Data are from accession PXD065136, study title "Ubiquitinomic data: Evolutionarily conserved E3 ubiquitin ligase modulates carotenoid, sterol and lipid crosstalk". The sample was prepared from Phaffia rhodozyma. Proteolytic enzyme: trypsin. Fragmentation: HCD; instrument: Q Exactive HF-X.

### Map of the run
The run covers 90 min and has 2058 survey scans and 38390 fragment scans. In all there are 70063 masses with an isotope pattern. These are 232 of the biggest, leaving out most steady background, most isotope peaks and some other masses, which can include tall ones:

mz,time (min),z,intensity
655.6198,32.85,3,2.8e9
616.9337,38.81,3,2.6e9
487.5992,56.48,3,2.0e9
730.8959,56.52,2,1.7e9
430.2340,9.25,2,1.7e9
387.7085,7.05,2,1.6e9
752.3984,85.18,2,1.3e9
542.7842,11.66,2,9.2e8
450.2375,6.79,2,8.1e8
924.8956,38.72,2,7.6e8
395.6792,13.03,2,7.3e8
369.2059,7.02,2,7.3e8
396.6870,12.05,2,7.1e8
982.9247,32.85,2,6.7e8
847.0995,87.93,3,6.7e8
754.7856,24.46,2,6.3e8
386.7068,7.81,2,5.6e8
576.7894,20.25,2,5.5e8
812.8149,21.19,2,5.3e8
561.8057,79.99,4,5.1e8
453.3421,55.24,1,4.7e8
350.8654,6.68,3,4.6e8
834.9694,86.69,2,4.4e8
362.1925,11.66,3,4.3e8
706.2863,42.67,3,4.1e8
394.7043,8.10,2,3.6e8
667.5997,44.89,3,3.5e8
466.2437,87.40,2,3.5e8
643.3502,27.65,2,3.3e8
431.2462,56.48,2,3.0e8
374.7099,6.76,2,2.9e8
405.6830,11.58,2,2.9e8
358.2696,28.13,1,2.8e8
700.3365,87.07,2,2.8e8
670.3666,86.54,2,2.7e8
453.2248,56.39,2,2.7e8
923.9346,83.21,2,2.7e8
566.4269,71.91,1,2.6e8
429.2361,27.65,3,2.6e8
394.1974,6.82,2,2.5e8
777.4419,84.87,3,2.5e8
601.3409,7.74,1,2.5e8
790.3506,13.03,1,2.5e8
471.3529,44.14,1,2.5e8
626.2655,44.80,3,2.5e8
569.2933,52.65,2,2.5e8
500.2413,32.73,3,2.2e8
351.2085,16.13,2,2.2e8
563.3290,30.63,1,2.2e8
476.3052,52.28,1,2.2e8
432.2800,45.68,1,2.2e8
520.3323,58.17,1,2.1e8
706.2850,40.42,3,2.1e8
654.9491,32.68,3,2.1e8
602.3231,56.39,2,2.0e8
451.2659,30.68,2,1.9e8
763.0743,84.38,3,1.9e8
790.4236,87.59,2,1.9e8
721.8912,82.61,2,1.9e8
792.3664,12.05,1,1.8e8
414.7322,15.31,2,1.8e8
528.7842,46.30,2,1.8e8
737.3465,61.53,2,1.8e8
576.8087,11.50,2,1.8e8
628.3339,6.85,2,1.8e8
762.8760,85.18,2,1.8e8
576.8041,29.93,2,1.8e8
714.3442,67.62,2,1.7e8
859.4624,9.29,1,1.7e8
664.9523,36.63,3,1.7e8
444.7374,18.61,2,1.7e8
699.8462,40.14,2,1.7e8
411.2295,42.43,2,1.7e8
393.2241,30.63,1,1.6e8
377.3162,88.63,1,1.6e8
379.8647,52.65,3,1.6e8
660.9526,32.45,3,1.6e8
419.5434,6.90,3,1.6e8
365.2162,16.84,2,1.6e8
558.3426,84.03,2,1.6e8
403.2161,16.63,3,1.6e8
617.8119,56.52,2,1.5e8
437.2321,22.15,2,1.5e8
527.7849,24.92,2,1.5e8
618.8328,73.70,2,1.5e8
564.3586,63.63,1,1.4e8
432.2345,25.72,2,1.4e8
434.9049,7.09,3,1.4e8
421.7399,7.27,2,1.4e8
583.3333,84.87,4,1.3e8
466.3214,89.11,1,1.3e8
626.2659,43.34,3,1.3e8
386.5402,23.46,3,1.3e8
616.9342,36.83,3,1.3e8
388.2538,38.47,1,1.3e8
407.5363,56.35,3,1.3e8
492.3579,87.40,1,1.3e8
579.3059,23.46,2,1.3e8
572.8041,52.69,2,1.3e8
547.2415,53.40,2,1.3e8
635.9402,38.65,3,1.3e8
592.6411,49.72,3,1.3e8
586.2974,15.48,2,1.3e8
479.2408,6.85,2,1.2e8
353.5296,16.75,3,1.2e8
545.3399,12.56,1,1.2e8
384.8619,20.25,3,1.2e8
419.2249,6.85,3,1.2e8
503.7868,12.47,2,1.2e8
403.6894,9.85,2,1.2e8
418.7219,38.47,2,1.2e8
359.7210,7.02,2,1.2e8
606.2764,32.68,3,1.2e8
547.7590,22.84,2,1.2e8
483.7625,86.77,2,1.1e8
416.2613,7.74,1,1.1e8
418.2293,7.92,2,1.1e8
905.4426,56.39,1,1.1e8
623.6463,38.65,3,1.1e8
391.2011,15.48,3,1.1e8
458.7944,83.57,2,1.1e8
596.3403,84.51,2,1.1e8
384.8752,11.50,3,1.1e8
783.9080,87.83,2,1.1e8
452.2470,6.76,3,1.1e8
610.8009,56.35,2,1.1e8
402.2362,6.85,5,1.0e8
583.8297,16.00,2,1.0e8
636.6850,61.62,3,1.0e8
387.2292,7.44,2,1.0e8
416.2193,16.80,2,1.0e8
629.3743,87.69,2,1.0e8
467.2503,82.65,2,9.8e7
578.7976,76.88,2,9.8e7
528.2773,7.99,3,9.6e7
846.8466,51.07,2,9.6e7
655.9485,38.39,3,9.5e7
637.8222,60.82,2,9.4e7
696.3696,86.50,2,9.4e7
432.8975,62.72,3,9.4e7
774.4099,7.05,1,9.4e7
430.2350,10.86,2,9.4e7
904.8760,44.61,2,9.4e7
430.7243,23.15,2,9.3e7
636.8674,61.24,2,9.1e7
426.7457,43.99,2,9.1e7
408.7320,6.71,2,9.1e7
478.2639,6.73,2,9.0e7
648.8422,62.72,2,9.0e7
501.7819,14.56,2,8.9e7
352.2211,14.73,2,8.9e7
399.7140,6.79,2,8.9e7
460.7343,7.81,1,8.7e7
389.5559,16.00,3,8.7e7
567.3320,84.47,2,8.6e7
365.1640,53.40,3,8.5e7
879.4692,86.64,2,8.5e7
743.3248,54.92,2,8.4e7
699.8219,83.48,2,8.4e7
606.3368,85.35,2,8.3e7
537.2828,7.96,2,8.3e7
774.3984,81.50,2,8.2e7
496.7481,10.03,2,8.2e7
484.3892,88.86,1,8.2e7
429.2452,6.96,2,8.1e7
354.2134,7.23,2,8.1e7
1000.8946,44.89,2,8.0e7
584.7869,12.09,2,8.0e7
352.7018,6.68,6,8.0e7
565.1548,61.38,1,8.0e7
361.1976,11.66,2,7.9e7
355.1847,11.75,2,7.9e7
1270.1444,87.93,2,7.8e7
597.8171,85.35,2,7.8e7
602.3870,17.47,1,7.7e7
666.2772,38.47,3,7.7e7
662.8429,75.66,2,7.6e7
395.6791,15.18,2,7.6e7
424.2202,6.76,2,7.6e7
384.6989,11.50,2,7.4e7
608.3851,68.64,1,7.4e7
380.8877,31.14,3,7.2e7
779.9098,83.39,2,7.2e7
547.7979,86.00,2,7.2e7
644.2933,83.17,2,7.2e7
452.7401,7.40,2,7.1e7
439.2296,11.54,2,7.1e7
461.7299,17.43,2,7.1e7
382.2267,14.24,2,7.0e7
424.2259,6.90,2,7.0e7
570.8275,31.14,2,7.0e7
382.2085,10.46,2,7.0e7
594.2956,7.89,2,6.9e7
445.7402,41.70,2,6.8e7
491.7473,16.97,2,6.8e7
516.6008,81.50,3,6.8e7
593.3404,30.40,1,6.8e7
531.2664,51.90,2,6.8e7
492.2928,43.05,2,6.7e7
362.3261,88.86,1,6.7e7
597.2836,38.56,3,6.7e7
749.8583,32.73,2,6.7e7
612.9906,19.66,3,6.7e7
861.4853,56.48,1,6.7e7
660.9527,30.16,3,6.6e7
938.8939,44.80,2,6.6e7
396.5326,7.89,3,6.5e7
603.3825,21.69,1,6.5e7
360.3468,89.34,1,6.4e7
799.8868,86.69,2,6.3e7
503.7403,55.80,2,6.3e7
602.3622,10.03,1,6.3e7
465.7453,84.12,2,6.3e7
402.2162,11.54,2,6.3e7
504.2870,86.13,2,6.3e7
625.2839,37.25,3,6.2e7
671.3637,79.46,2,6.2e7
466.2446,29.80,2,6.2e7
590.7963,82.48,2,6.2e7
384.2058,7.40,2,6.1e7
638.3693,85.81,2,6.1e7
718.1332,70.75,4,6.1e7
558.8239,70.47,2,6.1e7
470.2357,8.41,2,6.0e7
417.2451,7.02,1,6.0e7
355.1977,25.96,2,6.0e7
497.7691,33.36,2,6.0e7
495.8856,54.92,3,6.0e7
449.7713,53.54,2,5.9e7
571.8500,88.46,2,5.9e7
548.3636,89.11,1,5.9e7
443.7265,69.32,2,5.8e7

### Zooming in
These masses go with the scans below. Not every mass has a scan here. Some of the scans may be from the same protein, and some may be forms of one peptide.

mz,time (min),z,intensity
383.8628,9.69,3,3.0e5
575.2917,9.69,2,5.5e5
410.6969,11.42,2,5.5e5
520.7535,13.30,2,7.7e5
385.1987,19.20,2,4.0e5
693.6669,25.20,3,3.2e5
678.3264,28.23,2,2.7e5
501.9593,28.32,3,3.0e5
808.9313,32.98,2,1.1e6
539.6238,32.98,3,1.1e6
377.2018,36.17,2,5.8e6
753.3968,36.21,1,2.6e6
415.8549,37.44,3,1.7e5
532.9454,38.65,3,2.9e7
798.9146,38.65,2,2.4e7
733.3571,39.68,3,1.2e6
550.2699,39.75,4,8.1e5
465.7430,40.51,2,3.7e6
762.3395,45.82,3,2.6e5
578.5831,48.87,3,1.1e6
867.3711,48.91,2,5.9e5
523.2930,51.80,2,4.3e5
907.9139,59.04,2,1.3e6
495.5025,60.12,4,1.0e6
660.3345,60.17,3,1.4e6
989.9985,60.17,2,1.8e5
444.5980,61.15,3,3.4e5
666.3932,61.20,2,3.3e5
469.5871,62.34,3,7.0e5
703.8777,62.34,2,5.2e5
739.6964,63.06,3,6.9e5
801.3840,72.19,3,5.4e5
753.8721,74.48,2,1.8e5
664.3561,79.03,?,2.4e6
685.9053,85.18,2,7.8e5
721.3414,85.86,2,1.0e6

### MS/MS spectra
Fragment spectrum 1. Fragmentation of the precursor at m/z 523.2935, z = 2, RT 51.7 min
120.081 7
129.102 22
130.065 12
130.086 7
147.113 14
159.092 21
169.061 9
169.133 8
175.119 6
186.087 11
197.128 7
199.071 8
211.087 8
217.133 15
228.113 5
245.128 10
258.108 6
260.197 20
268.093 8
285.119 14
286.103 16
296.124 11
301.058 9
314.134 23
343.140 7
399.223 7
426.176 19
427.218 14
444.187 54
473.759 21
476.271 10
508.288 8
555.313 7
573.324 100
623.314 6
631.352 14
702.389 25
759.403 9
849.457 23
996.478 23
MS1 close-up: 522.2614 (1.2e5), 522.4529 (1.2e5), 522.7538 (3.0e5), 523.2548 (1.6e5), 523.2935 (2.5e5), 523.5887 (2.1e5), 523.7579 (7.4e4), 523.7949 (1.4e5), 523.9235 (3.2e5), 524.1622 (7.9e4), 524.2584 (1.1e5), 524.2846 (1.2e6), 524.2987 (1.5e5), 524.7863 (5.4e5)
Proposed sequence: VPFASAQIGR
How sure: 99%
From: glycine--tRNA ligase (A0A0F7SJR8, Phaffia rhodozyma)
Annotation: 702.389 is y7, 849.457 is y8, 473.759 is y9++, 631.352 is y6, 169.133 is a2, 120.081 is F immonium, 197.128 is b2, 175.119 is y1

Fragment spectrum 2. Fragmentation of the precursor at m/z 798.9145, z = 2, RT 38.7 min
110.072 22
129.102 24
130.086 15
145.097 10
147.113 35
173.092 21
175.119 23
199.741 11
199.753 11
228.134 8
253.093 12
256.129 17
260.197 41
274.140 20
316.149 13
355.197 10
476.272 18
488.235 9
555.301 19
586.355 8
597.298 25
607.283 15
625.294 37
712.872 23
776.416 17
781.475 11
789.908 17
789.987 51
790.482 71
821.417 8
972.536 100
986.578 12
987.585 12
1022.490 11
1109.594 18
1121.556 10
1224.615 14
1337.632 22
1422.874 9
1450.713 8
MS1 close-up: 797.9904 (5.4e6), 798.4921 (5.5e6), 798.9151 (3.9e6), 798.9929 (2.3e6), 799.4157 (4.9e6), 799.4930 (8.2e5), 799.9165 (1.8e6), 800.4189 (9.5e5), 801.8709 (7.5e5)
Proposed sequence: TATVDHPVSNVSELK
How sure: 99%
From: Glutamine synthetase (A0A0F7SVI4, Phaffia rhodozyma)
Annotation: 972.536 is y9, 260.197 is y2, 625.294 is b6, 147.113 is y1, 597.298 is a6, 129.102 is y1-H2O, 712.872 is y13++, 1337.632 is b13, 110.072 is H immonium, 173.092 is b2, 274.140 is b3, 555.301 is y10++, 1109.594 is y10, 476.272 is y4, 789.908 is precursor-H2O++, 776.416 is y7, 256.129 is b3-H2O, 607.283 is b6-H2O, 130.086 is y1-NH3, 1224.615 is y11, 316.149 is int(TVD), 253.093 is int(DH), 1022.490 is b10, 1121.556 is b11, 145.097 is a2, 355.197 is b4-H2O, 488.235 is b5, 821.417 is b8, 1450.713 is b14

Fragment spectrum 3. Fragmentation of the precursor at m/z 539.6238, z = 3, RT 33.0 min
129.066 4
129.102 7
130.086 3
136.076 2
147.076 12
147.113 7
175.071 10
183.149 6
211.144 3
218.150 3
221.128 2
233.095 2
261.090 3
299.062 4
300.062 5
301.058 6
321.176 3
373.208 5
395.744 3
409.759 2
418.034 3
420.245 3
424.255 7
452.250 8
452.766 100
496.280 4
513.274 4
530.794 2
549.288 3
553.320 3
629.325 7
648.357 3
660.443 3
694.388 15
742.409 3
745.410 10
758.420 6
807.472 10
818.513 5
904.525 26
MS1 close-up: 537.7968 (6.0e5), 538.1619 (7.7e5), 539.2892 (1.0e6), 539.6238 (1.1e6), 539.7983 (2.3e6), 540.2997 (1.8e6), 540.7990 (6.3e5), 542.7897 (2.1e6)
Proposed sequence: SAKPSTGIEPVEVSSK isolated at M+1
How sure: 99%
From: Mitochondrial intermembrane space import and assembly protein 40 (A0A0F7SHG2, Phaffia rhodozyma)
Annotation: 745.410 is y7, 629.325 is b7, 147.113 is y1, 129.102 is y1-H2O, 373.208 is y7++, 130.086 is y1-NH3, 549.288 is y5, 321.176 is y3, 742.409 is b8, 648.357 is y6, 420.245 is y4

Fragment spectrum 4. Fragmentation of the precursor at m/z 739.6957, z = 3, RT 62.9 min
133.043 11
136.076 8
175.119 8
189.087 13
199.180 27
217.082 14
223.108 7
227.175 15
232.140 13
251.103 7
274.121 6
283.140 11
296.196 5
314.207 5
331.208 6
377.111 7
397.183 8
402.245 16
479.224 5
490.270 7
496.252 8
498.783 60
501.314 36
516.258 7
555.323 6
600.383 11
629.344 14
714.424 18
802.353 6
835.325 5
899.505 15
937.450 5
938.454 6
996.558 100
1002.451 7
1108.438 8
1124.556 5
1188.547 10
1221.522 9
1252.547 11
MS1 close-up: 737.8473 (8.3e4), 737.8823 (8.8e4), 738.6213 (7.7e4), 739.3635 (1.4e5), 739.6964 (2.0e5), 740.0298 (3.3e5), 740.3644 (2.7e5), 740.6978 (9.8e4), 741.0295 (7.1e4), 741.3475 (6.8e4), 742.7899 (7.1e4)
Proposed sequence: SEC[Carbamidomethyl]SEK[GG]C[Carbamidomethyl]LLPGQNVVAVGR
How sure: 99%
From: Bzip family transcription factor (A0A0F7SMT9, Phaffia rhodozyma)
Annotation: 996.558 is y10, 498.783 is y10++, 501.314 is y5, 199.180 is int(LL-CO), 714.424 is y7, 402.245 is y4, 227.175 is int(LL), 899.505 is y9, 629.344 is int(K[GG]C[Carbamidomethyl]LL), 217.082 is b2, 232.140 is y2, 189.087 is a2, 133.043 is C(cam) immonium, 283.140 is int(PGQ), 600.383 is y6, 1221.522 is b9, 1108.438 is b8, 397.183 is int(PGQN), 175.119 is y1, 496.252 is int(PGQNV), 490.270 is y10-NH3++, 516.258 is int(K[GG]C[Carbamidomethyl]L), 377.111 is b3, 331.208 is y3, 555.323 is y11++, 274.121 is int(C[Carbamidomethyl]L), 835.325 is b6

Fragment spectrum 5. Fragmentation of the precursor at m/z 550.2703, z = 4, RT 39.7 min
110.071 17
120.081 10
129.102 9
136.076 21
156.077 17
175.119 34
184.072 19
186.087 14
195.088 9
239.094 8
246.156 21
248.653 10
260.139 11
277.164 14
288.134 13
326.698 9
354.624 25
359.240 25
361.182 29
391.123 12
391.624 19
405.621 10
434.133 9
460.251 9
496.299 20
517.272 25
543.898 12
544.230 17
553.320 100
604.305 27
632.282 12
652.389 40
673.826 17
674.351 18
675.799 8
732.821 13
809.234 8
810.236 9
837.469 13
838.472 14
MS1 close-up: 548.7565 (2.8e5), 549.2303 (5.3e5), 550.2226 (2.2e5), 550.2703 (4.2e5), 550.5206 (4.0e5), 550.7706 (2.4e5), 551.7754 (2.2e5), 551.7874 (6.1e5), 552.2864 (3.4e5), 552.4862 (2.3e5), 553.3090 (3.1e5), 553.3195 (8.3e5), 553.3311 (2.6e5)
Proposed sequence: LSGK[GG]HETGHIGDFTSGVADR
How sure: 90%
From: Glutamine synthetase (A0A0F7SVI4, Phaffia rhodozyma)
Annotation: 175.119 is y1, 361.182 is y3, 604.305 is y6, 517.272 is y5, 110.071 is H immonium, 673.826 is b12++, 120.081 is F immonium, 460.251 is y4

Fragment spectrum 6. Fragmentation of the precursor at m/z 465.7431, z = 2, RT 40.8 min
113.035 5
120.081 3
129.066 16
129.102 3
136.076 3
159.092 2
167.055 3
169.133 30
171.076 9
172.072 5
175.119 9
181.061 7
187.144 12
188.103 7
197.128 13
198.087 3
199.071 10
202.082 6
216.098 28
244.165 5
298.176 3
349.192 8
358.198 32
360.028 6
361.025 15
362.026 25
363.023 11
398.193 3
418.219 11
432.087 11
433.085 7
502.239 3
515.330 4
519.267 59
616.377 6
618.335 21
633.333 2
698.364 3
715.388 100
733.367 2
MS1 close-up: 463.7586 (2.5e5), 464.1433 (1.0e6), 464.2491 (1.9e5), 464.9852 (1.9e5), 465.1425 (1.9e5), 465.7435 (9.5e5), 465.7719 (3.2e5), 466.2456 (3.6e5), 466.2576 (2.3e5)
Proposed sequence: TNPVTGWR
How sure: 99%
From: Taurine catabolism dioxygenase TauD/TfdA (A0A0F7SLC4, Phaffia rhodozyma)
Annotation: 715.388 is y6, 519.267 is y4, 358.198 is y6++, 169.133 is int(PV-CO), 216.098 is b2, 618.335 is y5, 197.128 is int(PV), 418.219 is y3, 199.071 is b2-NH3, 175.119 is y1, 349.192 is y6-H2O++, 188.103 is a2, 698.364 is y6-NH3, 198.087 is b2-H2O, 298.176 is int(PVT), 502.239 is y4-NH3, 159.092 is W immonium

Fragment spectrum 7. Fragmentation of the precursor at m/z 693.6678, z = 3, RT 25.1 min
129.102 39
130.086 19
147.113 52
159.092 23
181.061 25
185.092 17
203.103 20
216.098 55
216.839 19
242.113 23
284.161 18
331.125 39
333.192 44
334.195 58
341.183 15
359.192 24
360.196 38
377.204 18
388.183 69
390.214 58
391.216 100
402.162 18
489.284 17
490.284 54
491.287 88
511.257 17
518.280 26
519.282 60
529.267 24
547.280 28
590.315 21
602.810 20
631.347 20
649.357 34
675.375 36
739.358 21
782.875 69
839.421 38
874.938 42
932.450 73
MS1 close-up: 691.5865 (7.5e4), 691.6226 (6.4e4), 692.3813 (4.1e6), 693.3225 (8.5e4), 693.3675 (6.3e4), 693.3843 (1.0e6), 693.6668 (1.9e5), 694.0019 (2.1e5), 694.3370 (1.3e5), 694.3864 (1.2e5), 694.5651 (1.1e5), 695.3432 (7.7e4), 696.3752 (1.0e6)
Proposed sequence: SQDALSSADK[GG]KEDAAATEK
How sure: 55%
Runners-up: SQDALSSADKK[GG]EDAAATEK (confidence 45%)
From: Mitochondrial intermembrane space import and assembly protein 40 (A0A0F7SHG2, Phaffia rhodozyma)
Annotation (best match): 932.450 is y17++, 782.875 is y14++, 519.282 is y5, 216.098 is b2, 147.113 is y1, 874.938 is y16++, 331.125 is b3, 129.102 is y1-H2O, 839.421 is y15++, 359.192 is y3-H2O, 590.315 is y6, 739.358 is y13++, 602.810 is y10++, 130.086 is y1-NH3, 377.204 is y3, 402.162 is b4

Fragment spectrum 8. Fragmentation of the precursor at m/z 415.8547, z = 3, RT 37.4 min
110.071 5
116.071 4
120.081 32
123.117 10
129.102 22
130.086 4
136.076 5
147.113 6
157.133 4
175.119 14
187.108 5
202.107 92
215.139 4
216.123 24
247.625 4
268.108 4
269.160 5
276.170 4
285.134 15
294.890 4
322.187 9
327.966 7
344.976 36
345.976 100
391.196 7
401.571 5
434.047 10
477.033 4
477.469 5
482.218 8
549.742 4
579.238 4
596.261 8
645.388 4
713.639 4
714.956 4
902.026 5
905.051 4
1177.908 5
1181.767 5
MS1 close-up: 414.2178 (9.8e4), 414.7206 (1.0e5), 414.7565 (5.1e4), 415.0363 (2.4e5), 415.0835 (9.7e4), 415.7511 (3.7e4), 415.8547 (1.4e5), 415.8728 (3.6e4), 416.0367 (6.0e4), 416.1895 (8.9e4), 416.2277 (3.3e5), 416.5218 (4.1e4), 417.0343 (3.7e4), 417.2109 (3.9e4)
Proposed sequence: FKDMQNC[Carbamidomethyl]FR
How sure: 99%
From: Mitochondrial intermembrane space import and assembly protein 40 (A0A0F7SHG2, Phaffia rhodozyma)
Annotation: 120.081 is F immonium, 175.119 is y1, 322.187 is y2, 482.218 is y3, 596.261 is y4, 391.196 is b3, 579.238 is y4-NH3, 549.742 is y8++, 276.170 is b2

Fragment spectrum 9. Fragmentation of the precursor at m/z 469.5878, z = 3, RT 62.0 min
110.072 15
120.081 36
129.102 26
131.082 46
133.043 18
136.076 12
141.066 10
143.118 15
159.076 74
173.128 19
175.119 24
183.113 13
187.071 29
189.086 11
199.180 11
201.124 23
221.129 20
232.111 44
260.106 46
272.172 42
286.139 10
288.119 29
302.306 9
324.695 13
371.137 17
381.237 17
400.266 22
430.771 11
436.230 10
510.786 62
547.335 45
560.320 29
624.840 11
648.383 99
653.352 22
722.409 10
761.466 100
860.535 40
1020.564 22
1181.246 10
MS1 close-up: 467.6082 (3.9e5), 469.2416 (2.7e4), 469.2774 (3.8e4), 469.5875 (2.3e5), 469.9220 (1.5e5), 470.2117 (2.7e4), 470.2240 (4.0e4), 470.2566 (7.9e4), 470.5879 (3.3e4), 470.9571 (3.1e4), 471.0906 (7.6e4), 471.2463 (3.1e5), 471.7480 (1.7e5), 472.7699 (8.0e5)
Proposed sequence: TGEVC[Carbamidomethyl]VLTFKPR
How sure: 99%
From: Oxysterol-binding protein (A0A0F7SPA0, Phaffia rhodozyma)
Annotation: 761.466 is y6, 648.383 is y5, 159.076 is b2, 510.786 is y8++, 131.082 is a2, 260.106 is int(VC[Carbamidomethyl]), 547.335 is y4, 232.111 is int(VC[Carbamidomethyl]-CO), 272.172 is y2, 860.535 is y7, 120.081 is F immonium, 288.119 is b3, 187.071 is int(GE), 560.320 is y9++, 175.119 is y1, 400.266 is y3, 1020.564 is y8, 653.352 is y11++, 133.043 is C(cam) immonium, 381.237 is y6++, 324.695 is y5++, 430.771 is y7++, 624.840 is y10++, 141.066 is b2-H2O, 286.139 is int(GEV)

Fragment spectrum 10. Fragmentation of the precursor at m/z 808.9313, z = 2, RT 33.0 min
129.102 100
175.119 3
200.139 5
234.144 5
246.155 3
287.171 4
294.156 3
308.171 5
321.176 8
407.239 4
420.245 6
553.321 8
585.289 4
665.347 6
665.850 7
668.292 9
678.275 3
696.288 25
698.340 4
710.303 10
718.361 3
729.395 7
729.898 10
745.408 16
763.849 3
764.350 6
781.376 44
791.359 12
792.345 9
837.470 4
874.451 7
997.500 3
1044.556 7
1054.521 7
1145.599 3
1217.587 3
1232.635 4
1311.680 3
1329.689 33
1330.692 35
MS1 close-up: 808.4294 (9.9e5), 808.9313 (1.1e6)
Proposed sequence: SAKPSTGIEPVEVSSK isolated at M+1
How sure: 99%
From: Mitochondrial intermembrane space import and assembly protein 40 (A0A0F7SHG2, Phaffia rhodozyma)
Annotation: 129.102 is y1-H2O, 1330.692 is y13 iso1, 1329.689 is y13, 745.408 is y7, 729.898 is y14++ iso1, 321.176 is y3, 665.850 is y13++ iso1, 729.395 is y14++, 874.451 is y8, 1044.556 is y10, 665.347 is y13++, 420.245 is y4, 234.144 is y2, 287.171 is b3, 585.289 is int(PSTGIE), 1232.635 is y12, 1145.599 is y11, 1311.680 is y13-H2O

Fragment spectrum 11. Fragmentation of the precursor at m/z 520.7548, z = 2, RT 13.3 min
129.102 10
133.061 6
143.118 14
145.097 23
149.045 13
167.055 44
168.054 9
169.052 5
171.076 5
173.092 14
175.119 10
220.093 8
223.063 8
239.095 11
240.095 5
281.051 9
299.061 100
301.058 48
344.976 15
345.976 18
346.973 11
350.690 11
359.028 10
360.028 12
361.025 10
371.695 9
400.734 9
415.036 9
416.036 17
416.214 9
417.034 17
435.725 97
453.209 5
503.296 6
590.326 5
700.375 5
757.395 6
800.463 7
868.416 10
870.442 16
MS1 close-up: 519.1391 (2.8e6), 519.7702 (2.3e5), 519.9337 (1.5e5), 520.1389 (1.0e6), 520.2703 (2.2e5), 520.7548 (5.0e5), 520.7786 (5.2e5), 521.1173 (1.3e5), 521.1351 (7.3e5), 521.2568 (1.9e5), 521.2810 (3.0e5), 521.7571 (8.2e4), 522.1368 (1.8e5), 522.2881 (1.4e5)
Compared with scan 2, this peptide measures about 556.32 Da lighter. Recurring here: that scan's b2. Shifted by that mass: that scan's y7 to 220.093 (y2 here), y9 to 416.214 (y4 here).
Proposed sequence: TATVDHPVSN
How sure: 60%
Runners-up: anything else (confidence 40%)
From: Glutamine synthetase (A0A0F7SVI4, Phaffia rhodozyma), if the peptide is right
Annotation: 145.097 is a2, 173.092 is b2, 868.416 is y8, 416.214 is y4, 220.093 is y2, 133.061 is y1

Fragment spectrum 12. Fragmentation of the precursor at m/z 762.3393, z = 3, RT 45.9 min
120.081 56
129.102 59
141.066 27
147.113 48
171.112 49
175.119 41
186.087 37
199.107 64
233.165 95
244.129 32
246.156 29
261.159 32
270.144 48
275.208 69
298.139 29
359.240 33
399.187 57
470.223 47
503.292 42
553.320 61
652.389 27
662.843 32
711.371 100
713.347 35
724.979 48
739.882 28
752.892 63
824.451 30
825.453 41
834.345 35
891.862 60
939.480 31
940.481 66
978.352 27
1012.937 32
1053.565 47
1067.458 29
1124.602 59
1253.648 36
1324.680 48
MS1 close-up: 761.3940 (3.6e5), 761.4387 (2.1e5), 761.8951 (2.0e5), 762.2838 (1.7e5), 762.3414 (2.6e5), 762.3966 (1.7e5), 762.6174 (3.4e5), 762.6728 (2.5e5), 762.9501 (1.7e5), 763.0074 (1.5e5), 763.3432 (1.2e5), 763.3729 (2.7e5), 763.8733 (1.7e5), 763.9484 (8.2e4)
Proposed sequence: IFK[GG]DGDWNGAGC[Carbamidomethyl]HTNYSTK
How sure: 90%
From: Glutamine synthetase (A0A0F7SVI4, Phaffia rhodozyma)
Annotation: 233.165 is a2, 891.862 is y16++, 129.102 is y1-H2O, 120.081 is F immonium, 147.113 is y1, 503.292 is b3, 186.087 is int(GAG), 713.347 is y6, 834.345 is y15++, 1012.937 is y17++, 261.159 is b2, 298.139 is y5-NH3++, 1067.458 is y9

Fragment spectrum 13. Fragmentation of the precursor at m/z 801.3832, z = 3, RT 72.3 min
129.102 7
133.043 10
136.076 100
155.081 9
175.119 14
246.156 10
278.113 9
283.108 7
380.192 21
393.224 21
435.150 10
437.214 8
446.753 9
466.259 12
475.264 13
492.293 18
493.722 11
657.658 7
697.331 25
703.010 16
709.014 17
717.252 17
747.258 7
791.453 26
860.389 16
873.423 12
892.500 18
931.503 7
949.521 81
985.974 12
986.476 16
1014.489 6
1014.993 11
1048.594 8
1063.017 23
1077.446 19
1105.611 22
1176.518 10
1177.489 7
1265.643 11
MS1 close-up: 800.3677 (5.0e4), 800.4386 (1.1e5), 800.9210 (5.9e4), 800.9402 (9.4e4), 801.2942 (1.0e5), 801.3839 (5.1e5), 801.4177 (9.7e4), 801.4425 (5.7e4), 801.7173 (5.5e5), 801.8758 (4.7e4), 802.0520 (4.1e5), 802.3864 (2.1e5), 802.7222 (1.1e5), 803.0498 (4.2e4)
Proposed sequence: GGYPGPQGPYYC[Carbamidomethyl]GVGTGK[GG]VFAR
How sure: 99%
From: Glutamine synthetase (A0A0F7SVI4, Phaffia rhodozyma)
Annotation: 136.076 is Y immonium, 949.521 is y8, 791.453 is y6, 1063.017 is y19++, 1105.611 is y10, 393.224 is y3, 380.192 is int(PGPQ), 892.500 is y7, 492.293 is y4, 709.014 is y19+++, 986.476 is y17++ iso1, 175.119 is y1, 475.264 is y8++, 466.259 is y8-H2O++, 873.423 is y15++, 985.974 is y17++, 1014.993 is y18++ iso1, 1265.643 is y11, 133.043 is C(cam) immonium, 246.156 is y2, 155.081 is int(PG), 278.113 is b3, 446.753 is y7++, 1048.594 is y9, 437.214 is int(PGPQG), 931.503 is y8-H2O, 1014.489 is y18++

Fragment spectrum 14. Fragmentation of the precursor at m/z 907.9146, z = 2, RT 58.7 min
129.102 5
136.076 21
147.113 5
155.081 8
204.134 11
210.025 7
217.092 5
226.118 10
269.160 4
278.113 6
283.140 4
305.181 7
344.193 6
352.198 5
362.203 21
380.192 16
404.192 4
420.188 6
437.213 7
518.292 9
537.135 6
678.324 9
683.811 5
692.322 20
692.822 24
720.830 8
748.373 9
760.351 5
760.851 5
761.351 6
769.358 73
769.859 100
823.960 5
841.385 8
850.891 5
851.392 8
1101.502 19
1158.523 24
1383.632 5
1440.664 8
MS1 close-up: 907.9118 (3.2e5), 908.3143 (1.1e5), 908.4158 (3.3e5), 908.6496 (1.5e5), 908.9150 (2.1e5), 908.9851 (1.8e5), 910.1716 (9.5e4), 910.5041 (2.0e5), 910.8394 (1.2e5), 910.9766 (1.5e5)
Relative to scan 13, this peptide measures about 587.31 Da lighter. Recurring here: that scan's b3. Moved by the same mass: scan 13's y6 to 204.134 (y2 here), y7 to 305.181 (y3 here), y8 to 362.203 (y4 here), y10 to 518.292 (y6 here), y11 to 678.324 (y7 here).
Proposed sequence: GGYPGPQGPYYC[Carbamidomethyl]GVGTGK
How sure: 99%
From: Glutamine synthetase (A0A0F7SVI4, Phaffia rhodozyma)
Annotation: 769.859 is y15++ iso1, 769.358 is y15++, 1158.523 is y11, 692.822 is y13++ iso1, 136.076 is Y immonium, 362.203 is y4, 692.322 is y13++, 1101.502 is y10, 380.192 is int(PGPQ), 204.134 is y2, 226.118 is int(PQ), 678.324 is y7, 518.292 is y6, 155.081 is int(PG), 851.392 is y16++ iso1, 841.385 is y8, 720.830 is y14++, 1440.664 is y14, 437.213 is int(PGPQG), 305.181 is y3, 761.351 is y15-NH3++ iso1, 278.113 is b3, 344.193 is y4-H2O, 760.851 is y15-NH3++, 129.102 is y1-H2O, 1383.632 is y13, 850.891 is y16++, 683.811 is y13-NH3++, 147.113 is y1, 760.351 is y15-H2O++, 283.140 is int(GPQ)

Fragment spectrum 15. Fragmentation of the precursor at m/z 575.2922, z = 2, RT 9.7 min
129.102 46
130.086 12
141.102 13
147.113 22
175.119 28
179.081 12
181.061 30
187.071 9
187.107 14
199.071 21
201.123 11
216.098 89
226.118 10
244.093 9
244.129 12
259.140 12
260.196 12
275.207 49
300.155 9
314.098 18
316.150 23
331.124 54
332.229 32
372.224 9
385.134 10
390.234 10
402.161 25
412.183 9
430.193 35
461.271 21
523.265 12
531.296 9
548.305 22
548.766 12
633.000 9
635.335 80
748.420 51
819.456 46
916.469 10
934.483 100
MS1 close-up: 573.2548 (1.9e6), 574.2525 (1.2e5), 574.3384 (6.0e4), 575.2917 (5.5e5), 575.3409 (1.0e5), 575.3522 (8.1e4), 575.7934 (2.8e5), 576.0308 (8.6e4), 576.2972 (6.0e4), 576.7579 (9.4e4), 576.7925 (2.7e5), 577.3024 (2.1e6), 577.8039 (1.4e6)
Proposed sequence: SQDALSSADKK
How sure: 99%
From: Mitochondrial intermembrane space import and assembly protein 40 (A0A0F7SHG2, Phaffia rhodozyma)
Annotation: 934.483 is y9, 216.098 is b2, 635.335 is y6, 331.124 is b3, 748.420 is y7, 275.207 is y2, 129.102 is y1-H2O, 819.456 is y8, 402.161 is b4, 548.305 is y5, 147.113 is y1, 461.271 is y4, 199.071 is b2-NH3, 314.098 is b3-NH3, 244.129 is int(DK), 523.265 is y10-NH3++, 130.086 is y1-NH3, 201.123 is int(LS), 916.469 is y9-H2O, 390.234 is y3, 385.134 is b4-NH3, 300.155 is int(DAL), 372.224 is y3-H2O, 244.093 is int(QD), 187.071 is int(DA)

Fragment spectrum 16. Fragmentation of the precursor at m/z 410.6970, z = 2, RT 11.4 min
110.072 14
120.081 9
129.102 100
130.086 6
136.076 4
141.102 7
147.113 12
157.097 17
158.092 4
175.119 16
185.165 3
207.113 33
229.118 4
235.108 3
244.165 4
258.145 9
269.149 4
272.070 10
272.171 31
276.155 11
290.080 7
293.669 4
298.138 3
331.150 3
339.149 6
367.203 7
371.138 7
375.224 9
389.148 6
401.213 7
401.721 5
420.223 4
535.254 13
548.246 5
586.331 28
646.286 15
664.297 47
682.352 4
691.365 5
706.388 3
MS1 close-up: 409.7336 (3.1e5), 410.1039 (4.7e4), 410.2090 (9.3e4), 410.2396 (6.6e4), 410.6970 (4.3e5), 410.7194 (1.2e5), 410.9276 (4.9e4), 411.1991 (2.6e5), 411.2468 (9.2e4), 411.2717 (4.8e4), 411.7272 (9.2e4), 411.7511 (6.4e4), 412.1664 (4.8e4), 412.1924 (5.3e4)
Proposed sequence: GVEC[Carbamidomethyl]VEK
How sure: 90%
From: Mitochondrial intermembrane space import and assembly protein 40 (A0A0F7SHG2, Phaffia rhodozyma)
Annotation: 129.102 is a2, 664.297 is y5, 157.097 is b2, 646.286 is y5-H2O, 535.254 is y4, 147.113 is y1, 276.155 is y2, 272.070 is int(EC[Carbamidomethyl]-H2O), 375.224 is y3, 258.145 is a3, 290.080 is int(EC[Carbamidomethyl]), 371.138 is int(VEC[Carbamidomethyl]-H2O), 130.086 is y1-NH3, 389.148 is int(VEC[Carbamidomethyl]), 229.118 is int(VE)

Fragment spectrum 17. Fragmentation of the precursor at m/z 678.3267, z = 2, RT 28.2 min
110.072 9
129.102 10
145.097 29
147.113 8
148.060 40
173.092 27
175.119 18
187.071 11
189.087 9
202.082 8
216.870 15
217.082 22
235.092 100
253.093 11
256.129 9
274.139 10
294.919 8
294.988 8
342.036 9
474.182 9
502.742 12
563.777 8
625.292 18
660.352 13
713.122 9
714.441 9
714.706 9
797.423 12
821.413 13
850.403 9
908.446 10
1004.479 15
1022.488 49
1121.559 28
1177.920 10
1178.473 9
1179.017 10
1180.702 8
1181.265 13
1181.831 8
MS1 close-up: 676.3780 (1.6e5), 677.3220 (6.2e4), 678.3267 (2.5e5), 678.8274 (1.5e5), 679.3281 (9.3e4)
Compared with scan 2, this peptide measures about 241.18 Da lighter. Shared peaks include scan 2's b2, b3, b6, b8, b10 and b11. Moved by the same mass: that scan's y4 to 235.092 (y2 here).
Proposed sequence: TATVDHPVSNVSE
How sure: 99%
From: Glutamine synthetase (A0A0F7SVI4, Phaffia rhodozyma)
Annotation: 235.092 is y2, 1022.488 is b10, 148.060 is y1, 145.097 is a2, 1121.559 is b11, 173.092 is b2, 217.082 is y2-H2O, 625.292 is b6, 1004.479 is b10-H2O, 821.413 is b8, 502.742 is b10-H2O++, 253.093 is int(DH), 908.446 is b9, 274.139 is b3, 850.403 is y8-H2O, 256.129 is b3-H2O, 110.072 is H immonium, 202.082 is int(SN)

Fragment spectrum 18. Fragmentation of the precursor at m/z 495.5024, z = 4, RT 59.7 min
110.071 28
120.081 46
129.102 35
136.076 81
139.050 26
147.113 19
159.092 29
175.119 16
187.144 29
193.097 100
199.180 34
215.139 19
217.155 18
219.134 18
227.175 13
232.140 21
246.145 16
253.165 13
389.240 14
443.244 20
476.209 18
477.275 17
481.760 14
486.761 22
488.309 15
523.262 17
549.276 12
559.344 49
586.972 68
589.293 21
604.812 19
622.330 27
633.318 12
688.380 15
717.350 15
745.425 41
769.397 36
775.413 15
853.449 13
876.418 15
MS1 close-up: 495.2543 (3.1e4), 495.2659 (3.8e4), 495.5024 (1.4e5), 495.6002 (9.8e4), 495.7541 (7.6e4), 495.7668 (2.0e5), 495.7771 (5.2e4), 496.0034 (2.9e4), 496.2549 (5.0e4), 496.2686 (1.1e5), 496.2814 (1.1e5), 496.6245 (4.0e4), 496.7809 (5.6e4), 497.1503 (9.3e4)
Proposed sequence: GYLRPETAQGHFVNFSR
How sure: 90%
From: glycine--tRNA ligase (A0A0F7SJR8, Phaffia rhodozyma)
Annotation: 193.097 is a2, 136.076 is Y immonium, 586.972 is y15+++, 120.081 is F immonium, 769.397 is y6, 110.071 is H immonium, 622.330 is y5, 523.262 is y4, 175.119 is y1, 549.276 is y14+++
Further peaks fit a co-eluting peptide: SGTWAVLEK [z=2] - 147.113 is y1, 389.240 is y3, 488.309 is y4, 559.344 is y5, 745.425 is y6

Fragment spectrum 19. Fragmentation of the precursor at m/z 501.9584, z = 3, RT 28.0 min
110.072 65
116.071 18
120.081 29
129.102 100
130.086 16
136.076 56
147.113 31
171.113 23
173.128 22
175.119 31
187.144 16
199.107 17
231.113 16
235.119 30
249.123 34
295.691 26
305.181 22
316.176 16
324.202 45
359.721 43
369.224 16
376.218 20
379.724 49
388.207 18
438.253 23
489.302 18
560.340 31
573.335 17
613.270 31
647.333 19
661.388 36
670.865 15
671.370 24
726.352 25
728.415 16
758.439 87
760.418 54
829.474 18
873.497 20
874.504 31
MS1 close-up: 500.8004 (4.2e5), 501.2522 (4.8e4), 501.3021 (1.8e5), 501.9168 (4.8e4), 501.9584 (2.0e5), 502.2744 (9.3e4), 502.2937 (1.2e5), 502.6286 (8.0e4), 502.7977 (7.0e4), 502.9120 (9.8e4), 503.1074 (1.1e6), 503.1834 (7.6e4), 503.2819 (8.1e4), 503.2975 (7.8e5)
Proposed sequence: HPVK[GG]VAPTALASAK
How sure: 99%
From: Vacuolar calcium ion transporter (A0A0F7SJ93, Phaffia rhodozyma)
Annotation: 129.102 is y1-H2O, 758.439 is y8, 110.072 is H immonium, 379.724 is y8++, 661.388 is y7, 147.113 is y1, 560.340 is y6, 235.119 is b2, 305.181 is y3, 376.218 is y4, 829.474 is y9, 489.302 is y5, 316.176 is b3-H2O, 728.415 is b6-H2O, 130.086 is y1-NH3, 670.865 is b13-NH3++

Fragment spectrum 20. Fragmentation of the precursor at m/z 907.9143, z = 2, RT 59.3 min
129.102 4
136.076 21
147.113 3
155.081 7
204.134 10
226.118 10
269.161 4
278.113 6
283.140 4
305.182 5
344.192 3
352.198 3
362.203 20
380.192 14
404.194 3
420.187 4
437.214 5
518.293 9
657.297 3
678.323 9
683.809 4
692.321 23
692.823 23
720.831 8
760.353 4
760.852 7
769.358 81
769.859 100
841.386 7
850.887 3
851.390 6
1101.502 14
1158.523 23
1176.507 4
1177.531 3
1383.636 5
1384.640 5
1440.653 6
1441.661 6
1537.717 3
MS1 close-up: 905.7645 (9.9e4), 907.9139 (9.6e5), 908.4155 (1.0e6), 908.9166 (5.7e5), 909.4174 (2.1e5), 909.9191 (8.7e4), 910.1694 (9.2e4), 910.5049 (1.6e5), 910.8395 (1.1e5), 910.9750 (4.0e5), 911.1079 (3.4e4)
The same precursor as scan 14. Shared peaks include that scan's y10, y11, y13, y13++, y14, y14++, y15++ and y16++.
Proposed sequence: GGYPGPQGPYYC[Carbamidomethyl]GVGTGK
How sure: 99%
From: Glutamine synthetase (A0A0F7SVI4, Phaffia rhodozyma)
Annotation: 769.859 is y15++ iso1, 769.358 is y15++, 1158.523 is y11, 692.823 is y13++ iso1, 692.321 is y13++, 136.076 is Y immonium, 362.203 is y4, 380.192 is int(PGPQ), 1101.502 is y10, 204.134 is y2, 226.118 is int(PQ), 518.293 is y6, 678.323 is y7, 720.831 is y14++, 155.081 is int(PG), 760.852 is y15-NH3++, 841.386 is y8, 278.113 is b3, 1441.661 is y14 iso1, 1440.653 is y14, 851.390 is y16++ iso1, 1384.640 is y13 iso1, 305.182 is y3, 1383.636 is y13, 437.214 is int(PGPQG), 129.102 is y1-H2O, 283.140 is int(GPQ), 760.353 is y15-H2O++, 683.809 is y13-NH3++, 657.297 is b7, 1537.717 is y15, 850.887 is y16++, 344.192 is y4-H2O, 147.113 is y1

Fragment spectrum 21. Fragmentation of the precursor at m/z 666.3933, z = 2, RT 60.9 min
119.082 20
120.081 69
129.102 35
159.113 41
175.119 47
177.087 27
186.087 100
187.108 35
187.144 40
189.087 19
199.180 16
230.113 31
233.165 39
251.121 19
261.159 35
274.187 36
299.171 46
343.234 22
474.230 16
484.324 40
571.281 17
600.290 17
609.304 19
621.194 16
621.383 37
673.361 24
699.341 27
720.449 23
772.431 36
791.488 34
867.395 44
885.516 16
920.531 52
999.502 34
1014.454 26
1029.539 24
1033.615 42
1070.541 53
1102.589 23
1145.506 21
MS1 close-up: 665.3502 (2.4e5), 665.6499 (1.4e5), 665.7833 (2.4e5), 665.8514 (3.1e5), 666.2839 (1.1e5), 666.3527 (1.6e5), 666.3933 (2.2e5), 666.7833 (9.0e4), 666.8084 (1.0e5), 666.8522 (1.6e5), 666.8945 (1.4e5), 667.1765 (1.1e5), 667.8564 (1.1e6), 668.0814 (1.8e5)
Proposed sequence: GQILEAVHPVIR
How sure: 99%
From: Taurine catabolism dioxygenase TauD/TfdA (A0A0F7SLC4, Phaffia rhodozyma)
Annotation: 186.087 is b2, 920.531 is y8, 175.119 is y1, 299.171 is b3, 1033.615 is y9, 484.324 is y4, 621.383 is y5, 791.488 is y7, 720.449 is y6

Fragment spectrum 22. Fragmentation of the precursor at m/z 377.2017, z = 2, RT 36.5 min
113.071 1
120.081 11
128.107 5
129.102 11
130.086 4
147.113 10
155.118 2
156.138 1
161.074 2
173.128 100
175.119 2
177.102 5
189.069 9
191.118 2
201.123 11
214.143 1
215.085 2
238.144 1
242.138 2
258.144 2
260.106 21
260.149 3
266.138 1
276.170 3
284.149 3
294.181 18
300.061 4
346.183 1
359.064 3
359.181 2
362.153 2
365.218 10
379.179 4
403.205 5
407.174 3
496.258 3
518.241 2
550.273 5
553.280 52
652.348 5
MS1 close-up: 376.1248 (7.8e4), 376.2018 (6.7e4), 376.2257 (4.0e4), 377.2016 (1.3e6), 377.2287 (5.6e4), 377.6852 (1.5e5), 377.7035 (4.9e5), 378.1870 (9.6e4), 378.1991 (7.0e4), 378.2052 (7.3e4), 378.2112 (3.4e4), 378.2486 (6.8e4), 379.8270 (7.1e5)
Proposed sequence: TVGMAFK
How sure: 99%
From: glycine--tRNA ligase (A0A0F7SJR8, Phaffia rhodozyma)
Annotation: 173.128 is a2, 553.280 is y5, 260.106 is int(GMA), 294.181 is y2, 201.123 is b2, 120.081 is F immonium, 129.102 is y1-H2O, 365.218 is y3, 147.113 is y1, 189.069 is int(GM), 652.348 is y6, 130.086 is y1-NH3, 496.258 is y4, 276.170 is y2-H2O, 407.174 is int(GMAF), 161.074 is int(GM-CO), 258.144 is b3

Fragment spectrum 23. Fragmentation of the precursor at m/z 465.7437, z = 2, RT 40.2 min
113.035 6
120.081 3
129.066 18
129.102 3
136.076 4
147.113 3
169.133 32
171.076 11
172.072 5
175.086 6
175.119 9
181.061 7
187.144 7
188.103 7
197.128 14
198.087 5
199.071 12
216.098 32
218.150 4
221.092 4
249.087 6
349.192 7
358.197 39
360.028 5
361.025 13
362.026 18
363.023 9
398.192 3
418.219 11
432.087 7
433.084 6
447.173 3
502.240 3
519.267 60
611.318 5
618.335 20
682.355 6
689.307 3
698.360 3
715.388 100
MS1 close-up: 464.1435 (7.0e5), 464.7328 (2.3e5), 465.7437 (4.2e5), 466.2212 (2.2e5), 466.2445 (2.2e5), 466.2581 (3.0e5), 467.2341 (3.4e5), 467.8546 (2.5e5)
The same precursor as scan 6. The peaks in common include that scan's b2, y1, y3, y4, y5, y6 and y6++.
Proposed sequence: TNPVTGWR
How sure: 99%
From: Taurine catabolism dioxygenase TauD/TfdA (A0A0F7SLC4, Phaffia rhodozyma)
Annotation: 715.388 is y6, 519.267 is y4, 358.197 is y6++, 169.133 is int(PV-CO), 216.098 is b2, 618.335 is y5, 197.128 is int(PV), 199.071 is b2-NH3, 418.219 is y3, 175.119 is y1, 349.192 is y6-H2O++, 188.103 is a2, 198.087 is b2-H2O, 698.360 is y6-NH3, 502.240 is y4-NH3

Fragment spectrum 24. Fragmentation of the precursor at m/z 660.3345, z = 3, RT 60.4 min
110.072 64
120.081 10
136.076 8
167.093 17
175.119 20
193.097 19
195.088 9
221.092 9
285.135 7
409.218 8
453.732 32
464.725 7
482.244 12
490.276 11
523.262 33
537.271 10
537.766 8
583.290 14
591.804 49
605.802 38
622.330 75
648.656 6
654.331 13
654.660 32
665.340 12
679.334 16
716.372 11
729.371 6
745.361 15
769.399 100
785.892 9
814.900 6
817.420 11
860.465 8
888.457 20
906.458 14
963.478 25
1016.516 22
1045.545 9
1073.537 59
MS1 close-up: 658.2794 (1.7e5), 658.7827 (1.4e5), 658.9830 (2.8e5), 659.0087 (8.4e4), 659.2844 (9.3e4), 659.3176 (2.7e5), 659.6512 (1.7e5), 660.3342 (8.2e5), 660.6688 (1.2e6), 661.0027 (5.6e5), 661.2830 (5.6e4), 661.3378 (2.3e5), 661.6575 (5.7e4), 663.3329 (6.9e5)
Same neutral mass as scan 18, in a different charge state. The peaks in common include scan 18's y1, y4, y5 and y6.
Proposed sequence: GYLRPETAQGHFVNFSR
How sure: 99%
From: glycine--tRNA ligase (A0A0F7SJR8, Phaffia rhodozyma)
Annotation: 769.399 is y6, 622.330 is y5, 110.072 is H immonium, 1073.537 is b10, 605.802 is b11++, 523.262 is y4, 654.660 is precursor-NH3+++, 453.732 is y7++, 963.478 is y8, 1016.516 is b9, 888.457 is b8, 175.119 is y1, 193.097 is a2, 167.093 is int(GH-CO), 679.334 is b12++, 745.361 is y13++, 906.458 is y7, 654.331 is precursor-H2O+++, 482.244 is y8++, 490.276 is b4, 716.372 is b6, 817.420 is b7, 120.081 is F immonium, 537.271 is b10++, 195.088 is int(GH), 221.092 is b2, 1045.545 is a10, 785.892 is b14++, 136.076 is Y immonium, 860.465 is a8, 409.218 is y3, 285.135 is int(HF), 814.900 is y14-NH3++

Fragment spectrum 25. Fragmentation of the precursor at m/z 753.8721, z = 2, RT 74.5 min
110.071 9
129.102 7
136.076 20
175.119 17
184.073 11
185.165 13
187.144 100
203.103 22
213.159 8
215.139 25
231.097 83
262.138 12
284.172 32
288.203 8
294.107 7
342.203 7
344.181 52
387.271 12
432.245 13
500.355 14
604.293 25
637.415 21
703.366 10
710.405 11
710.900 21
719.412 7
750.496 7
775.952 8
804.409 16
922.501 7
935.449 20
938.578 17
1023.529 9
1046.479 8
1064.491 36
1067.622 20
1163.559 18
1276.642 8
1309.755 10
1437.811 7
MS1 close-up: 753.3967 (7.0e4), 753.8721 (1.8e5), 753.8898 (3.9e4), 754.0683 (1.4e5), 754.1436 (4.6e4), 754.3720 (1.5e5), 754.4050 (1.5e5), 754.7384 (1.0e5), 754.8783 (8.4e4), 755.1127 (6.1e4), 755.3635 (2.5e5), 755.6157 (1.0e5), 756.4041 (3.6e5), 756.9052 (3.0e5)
Proposed sequence: TELVEMTVGDAVDK
How sure: 99%
From: glycine--tRNA ligase (A0A0F7SJR8, Phaffia rhodozyma)
Annotation: 231.097 is b2, 344.181 is b3, 1064.491 is y10, 604.293 is y6, 203.103 is a2, 935.449 is y9, 1163.559 is y11, 804.409 is y8, 185.165 is int(LV-CO), 432.245 is y4, 262.138 is y2, 703.366 is y7, 213.159 is int(LV), 1046.479 is y10-H2O, 1276.642 is y12, 342.203 is int(ELV), 129.102 is y1-H2O

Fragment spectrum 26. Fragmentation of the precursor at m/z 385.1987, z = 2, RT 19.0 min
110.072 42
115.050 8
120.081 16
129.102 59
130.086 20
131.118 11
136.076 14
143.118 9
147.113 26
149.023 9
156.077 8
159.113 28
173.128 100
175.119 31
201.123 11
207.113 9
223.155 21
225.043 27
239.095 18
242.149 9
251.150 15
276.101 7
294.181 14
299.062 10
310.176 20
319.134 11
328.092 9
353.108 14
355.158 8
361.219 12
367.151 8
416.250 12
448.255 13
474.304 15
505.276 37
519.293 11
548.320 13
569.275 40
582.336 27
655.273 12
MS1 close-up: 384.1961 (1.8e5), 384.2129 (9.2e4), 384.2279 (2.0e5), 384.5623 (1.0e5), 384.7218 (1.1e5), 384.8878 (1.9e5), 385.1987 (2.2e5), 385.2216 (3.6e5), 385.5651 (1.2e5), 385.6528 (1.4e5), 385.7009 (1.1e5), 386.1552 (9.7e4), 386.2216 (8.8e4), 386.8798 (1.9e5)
Compared with scan 22, this peptide measures about 15.99 Da heavier. Recurring here: that scan's b2, y1 and y2. Moved by the same mass: scan 22's y5 to 569.275.
Proposed sequence: TVGM[Oxidation]AFK
How sure: 95%
From: glycine--tRNA ligase (A0A0F7SJR8, Phaffia rhodozyma)
Annotation: 173.128 is a2, 129.102 is y1-H2O, 569.275 is y5, 505.276 is y5-CH4SO, 147.113 is y1, 130.086 is y1-NH3, 120.081 is F immonium, 294.181 is y2, 448.255 is y4-CH4SO, 201.123 is b2, 276.101 is int(GM[Oxidation]A)

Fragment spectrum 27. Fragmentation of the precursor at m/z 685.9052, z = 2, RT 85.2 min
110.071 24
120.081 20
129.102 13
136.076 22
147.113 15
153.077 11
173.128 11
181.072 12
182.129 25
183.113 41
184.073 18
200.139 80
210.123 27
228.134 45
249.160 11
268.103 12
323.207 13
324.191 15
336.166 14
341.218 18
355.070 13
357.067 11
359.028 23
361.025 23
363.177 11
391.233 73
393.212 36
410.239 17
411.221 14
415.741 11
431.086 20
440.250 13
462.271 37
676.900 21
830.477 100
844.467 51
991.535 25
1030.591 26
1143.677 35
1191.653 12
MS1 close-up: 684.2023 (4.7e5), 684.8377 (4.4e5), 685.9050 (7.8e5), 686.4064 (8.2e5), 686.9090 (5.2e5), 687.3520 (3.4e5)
Proposed sequence: QVLSLPTAVAPFK
How sure: 99%
From: glycine--tRNA ligase (A0A0F7SJR8, Phaffia rhodozyma)
Annotation: 830.477 is y8, 200.139 is a2, 391.233 is y3, 228.134 is b2, 462.271 is y4, 1143.677 is y11, 210.123 is b2-H2O, 1030.591 is y10, 676.900 is precursor-H2O++, 120.081 is F immonium, 341.218 is b3, 410.239 is b4-H2O, 324.191 is b3-NH3, 147.113 is y1, 411.221 is b4-NH3, 440.250 is int(PTAVA), 129.102 is y1-H2O, 323.207 is b3-H2O, 415.741 is y8++

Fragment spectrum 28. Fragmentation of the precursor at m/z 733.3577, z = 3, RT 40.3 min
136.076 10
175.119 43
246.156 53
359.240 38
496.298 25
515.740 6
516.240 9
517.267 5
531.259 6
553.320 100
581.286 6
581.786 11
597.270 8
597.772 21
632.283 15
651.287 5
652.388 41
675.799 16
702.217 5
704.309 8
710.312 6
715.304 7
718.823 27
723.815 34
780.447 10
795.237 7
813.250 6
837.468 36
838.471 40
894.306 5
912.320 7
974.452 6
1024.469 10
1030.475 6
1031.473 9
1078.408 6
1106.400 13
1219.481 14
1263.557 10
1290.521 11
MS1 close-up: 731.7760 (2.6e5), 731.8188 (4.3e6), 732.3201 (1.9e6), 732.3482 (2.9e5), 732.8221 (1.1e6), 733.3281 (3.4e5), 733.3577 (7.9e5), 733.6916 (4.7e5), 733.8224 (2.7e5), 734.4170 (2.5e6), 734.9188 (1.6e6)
Proposed sequence: LSGK[GG]HETGHIGDFTSGVADR
How sure: 60%
Runners-up: anything else (confidence 40%)
From: Glutamine synthetase (A0A0F7SVI4, Phaffia rhodozyma), if the peptide is right
Annotation: 175.119 is y1, 1024.469 is y10, 531.259 is b9++, 517.267 is y5

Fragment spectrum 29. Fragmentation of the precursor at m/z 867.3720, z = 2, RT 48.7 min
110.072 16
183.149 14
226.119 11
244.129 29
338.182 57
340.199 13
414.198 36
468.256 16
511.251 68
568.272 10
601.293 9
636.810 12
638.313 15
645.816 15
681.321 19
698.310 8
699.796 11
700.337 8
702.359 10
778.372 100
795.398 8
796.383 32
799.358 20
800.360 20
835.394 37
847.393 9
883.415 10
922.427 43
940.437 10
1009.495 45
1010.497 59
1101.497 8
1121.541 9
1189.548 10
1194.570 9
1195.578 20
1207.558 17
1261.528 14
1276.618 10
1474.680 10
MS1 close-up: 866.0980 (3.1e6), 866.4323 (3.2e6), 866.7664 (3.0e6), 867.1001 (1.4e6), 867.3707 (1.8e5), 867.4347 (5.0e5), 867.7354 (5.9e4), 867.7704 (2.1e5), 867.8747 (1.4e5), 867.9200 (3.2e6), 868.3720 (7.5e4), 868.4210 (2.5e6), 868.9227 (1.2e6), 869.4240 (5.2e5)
Proposed sequence: STFHC[Carbamidomethyl]ATNDYGFTGR
How sure: 90%
From: Taurine catabolism dioxygenase TauD/TfdA (A0A0F7SLC4, Phaffia rhodozyma)
Annotation: 110.072 is H immonium, 1261.528 is y11, 699.796 is y12++, 700.337 is y6, 1101.497 is y10

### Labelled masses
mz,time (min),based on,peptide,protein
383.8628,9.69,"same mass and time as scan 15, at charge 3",SQDALSSADKK,Mitochondrial intermembrane space import and assembly protein 40 (A0A0F7SHG2)
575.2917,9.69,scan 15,SQDALSSADKK,Mitochondrial intermembrane space import and assembly protein 40 (A0A0F7SHG2)
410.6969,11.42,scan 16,GVEC[Carbamidomethyl]VEK,Mitochondrial intermembrane space import and assembly protein 40 (A0A0F7SHG2)
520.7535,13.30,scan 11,TATVDHPVSN (uncertain),"Glutamine synthetase (A0A0F7SVI4), if the peptide is right"
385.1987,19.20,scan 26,TVGM[Oxidation]AFK,glycine--tRNA ligase (A0A0F7SJR8)
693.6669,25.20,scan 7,SQDALSSADK[GG]KEDAAATEK (site uncertain),Mitochondrial intermembrane space import and assembly protein 40 (A0A0F7SHG2)
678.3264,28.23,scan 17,TATVDHPVSNVSE,Glutamine synthetase (A0A0F7SVI4)
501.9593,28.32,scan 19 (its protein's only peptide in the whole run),HPVK[GG]VAPTALASAK,Vacuolar calcium ion transporter (A0A0F7SJ93) (rests on one peptide)
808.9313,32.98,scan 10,SAKPSTGIEPVEVSSK isolated at M+1,Mitochondrial intermembrane space import and assembly protein 40 (A0A0F7SHG2)
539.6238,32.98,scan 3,SAKPSTGIEPVEVSSK isolated at M+1,Mitochondrial intermembrane space import and assembly protein 40 (A0A0F7SHG2)
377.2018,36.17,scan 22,TVGMAFK,glycine--tRNA ligase (A0A0F7SJR8)
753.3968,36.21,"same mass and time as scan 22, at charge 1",TVGMAFK,glycine--tRNA ligase (A0A0F7SJR8)
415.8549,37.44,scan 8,FKDMQNC[Carbamidomethyl]FR,Mitochondrial intermembrane space import and assembly protein 40 (A0A0F7SHG2)
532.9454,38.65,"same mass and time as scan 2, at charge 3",TATVDHPVSNVSELK,Glutamine synthetase (A0A0F7SVI4)
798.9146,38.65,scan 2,TATVDHPVSNVSELK,Glutamine synthetase (A0A0F7SVI4)
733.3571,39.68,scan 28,LSGK[GG]HETGHIGDFTSGVADR (uncertain),"Glutamine synthetase (A0A0F7SVI4), if the peptide is right"
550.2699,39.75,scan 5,LSGK[GG]HETGHIGDFTSGVADR,Glutamine synthetase (A0A0F7SVI4)
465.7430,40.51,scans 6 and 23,TNPVTGWR,Taurine catabolism dioxygenase TauD/TfdA (A0A0F7SLC4)
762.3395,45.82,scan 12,IFK[GG]DGDWNGAGC[Carbamidomethyl]HTNYSTK,Glutamine synthetase (A0A0F7SVI4)
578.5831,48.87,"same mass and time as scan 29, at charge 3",STFHC[Carbamidomethyl]ATNDYGFTGR,Taurine catabolism dioxygenase TauD/TfdA (A0A0F7SLC4)
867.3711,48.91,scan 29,STFHC[Carbamidomethyl]ATNDYGFTGR,Taurine catabolism dioxygenase TauD/TfdA (A0A0F7SLC4)
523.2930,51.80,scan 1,VPFASAQIGR,glycine--tRNA ligase (A0A0F7SJR8)
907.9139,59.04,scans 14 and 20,GGYPGPQGPYYC[Carbamidomethyl]GVGTGK,Glutamine synthetase (A0A0F7SVI4)
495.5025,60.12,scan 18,GYLRPETAQGHFVNFSR,glycine--tRNA ligase (A0A0F7SJR8)
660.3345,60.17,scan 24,GYLRPETAQGHFVNFSR,glycine--tRNA ligase (A0A0F7SJR8)
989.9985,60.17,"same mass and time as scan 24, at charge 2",GYLRPETAQGHFVNFSR,glycine--tRNA ligase (A0A0F7SJR8)
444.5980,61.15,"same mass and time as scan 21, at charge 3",GQILEAVHPVIR,Taurine catabolism dioxygenase TauD/TfdA (A0A0F7SLC4)
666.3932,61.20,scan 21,GQILEAVHPVIR,Taurine catabolism dioxygenase TauD/TfdA (A0A0F7SLC4)
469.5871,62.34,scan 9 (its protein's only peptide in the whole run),TGEVC[Carbamidomethyl]VLTFKPR,Oxysterol-binding protein (A0A0F7SPA0) (rests on one peptide)
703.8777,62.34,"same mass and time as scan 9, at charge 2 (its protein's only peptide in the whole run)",TGEVC[Carbamidomethyl]VLTFKPR,Oxysterol-binding protein (A0A0F7SPA0) (rests on one peptide)
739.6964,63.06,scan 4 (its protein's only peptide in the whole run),SEC[Carbamidomethyl]SEK[GG]C[Carbamidomethyl]LLPGQNVVAVGR,Bzip family transcription factor (A0A0F7SMT9) (rests on one peptide)
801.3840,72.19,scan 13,GGYPGPQGPYYC[Carbamidomethyl]GVGTGK[GG]VFAR,Glutamine synthetase (A0A0F7SVI4)
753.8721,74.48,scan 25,TELVEMTVGDAVDK,glycine--tRNA ligase (A0A0F7SJR8)
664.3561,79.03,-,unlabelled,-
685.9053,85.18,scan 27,QVLSLPTAVAPFK,glycine--tRNA ligase (A0A0F7SJR8)
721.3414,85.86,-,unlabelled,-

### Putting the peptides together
- Scans 1, 18, 22, 24, 25, 26 and 27: 5 peptides of glycine--tRNA ligase (A0A0F7SJR8, Phaffia rhodozyma). These scans cover residues 215-231, 240-249, 307-320, 425-431 and 525-537 of its 653 residues.
- Scans 2, 5, 12, 13, 14, 17 and 20: 6 peptides of Glutamine synthetase (A0A0F7SVI4, Phaffia rhodozyma). These scans cover residues 43-57, 151-172, 241-259 and 296-315 of its 357 residues. Scans 11 and 28 may belong here too.
- Scans 3, 7, 8, 10, 15 and 16: 5 peptides of Mitochondrial intermembrane space import and assembly protein 40 (A0A0F7SHG2, Phaffia rhodozyma). These scans cover residues 140-155, 260-275 and 311-329 of its 351 residues.
- Scans 6, 21, 23 and 29: 3 peptides of Taurine catabolism dioxygenase TauD/TfdA (A0A0F7SLC4, Phaffia rhodozyma). These scans cover residues 221-240 and 295-309 of its 337 residues.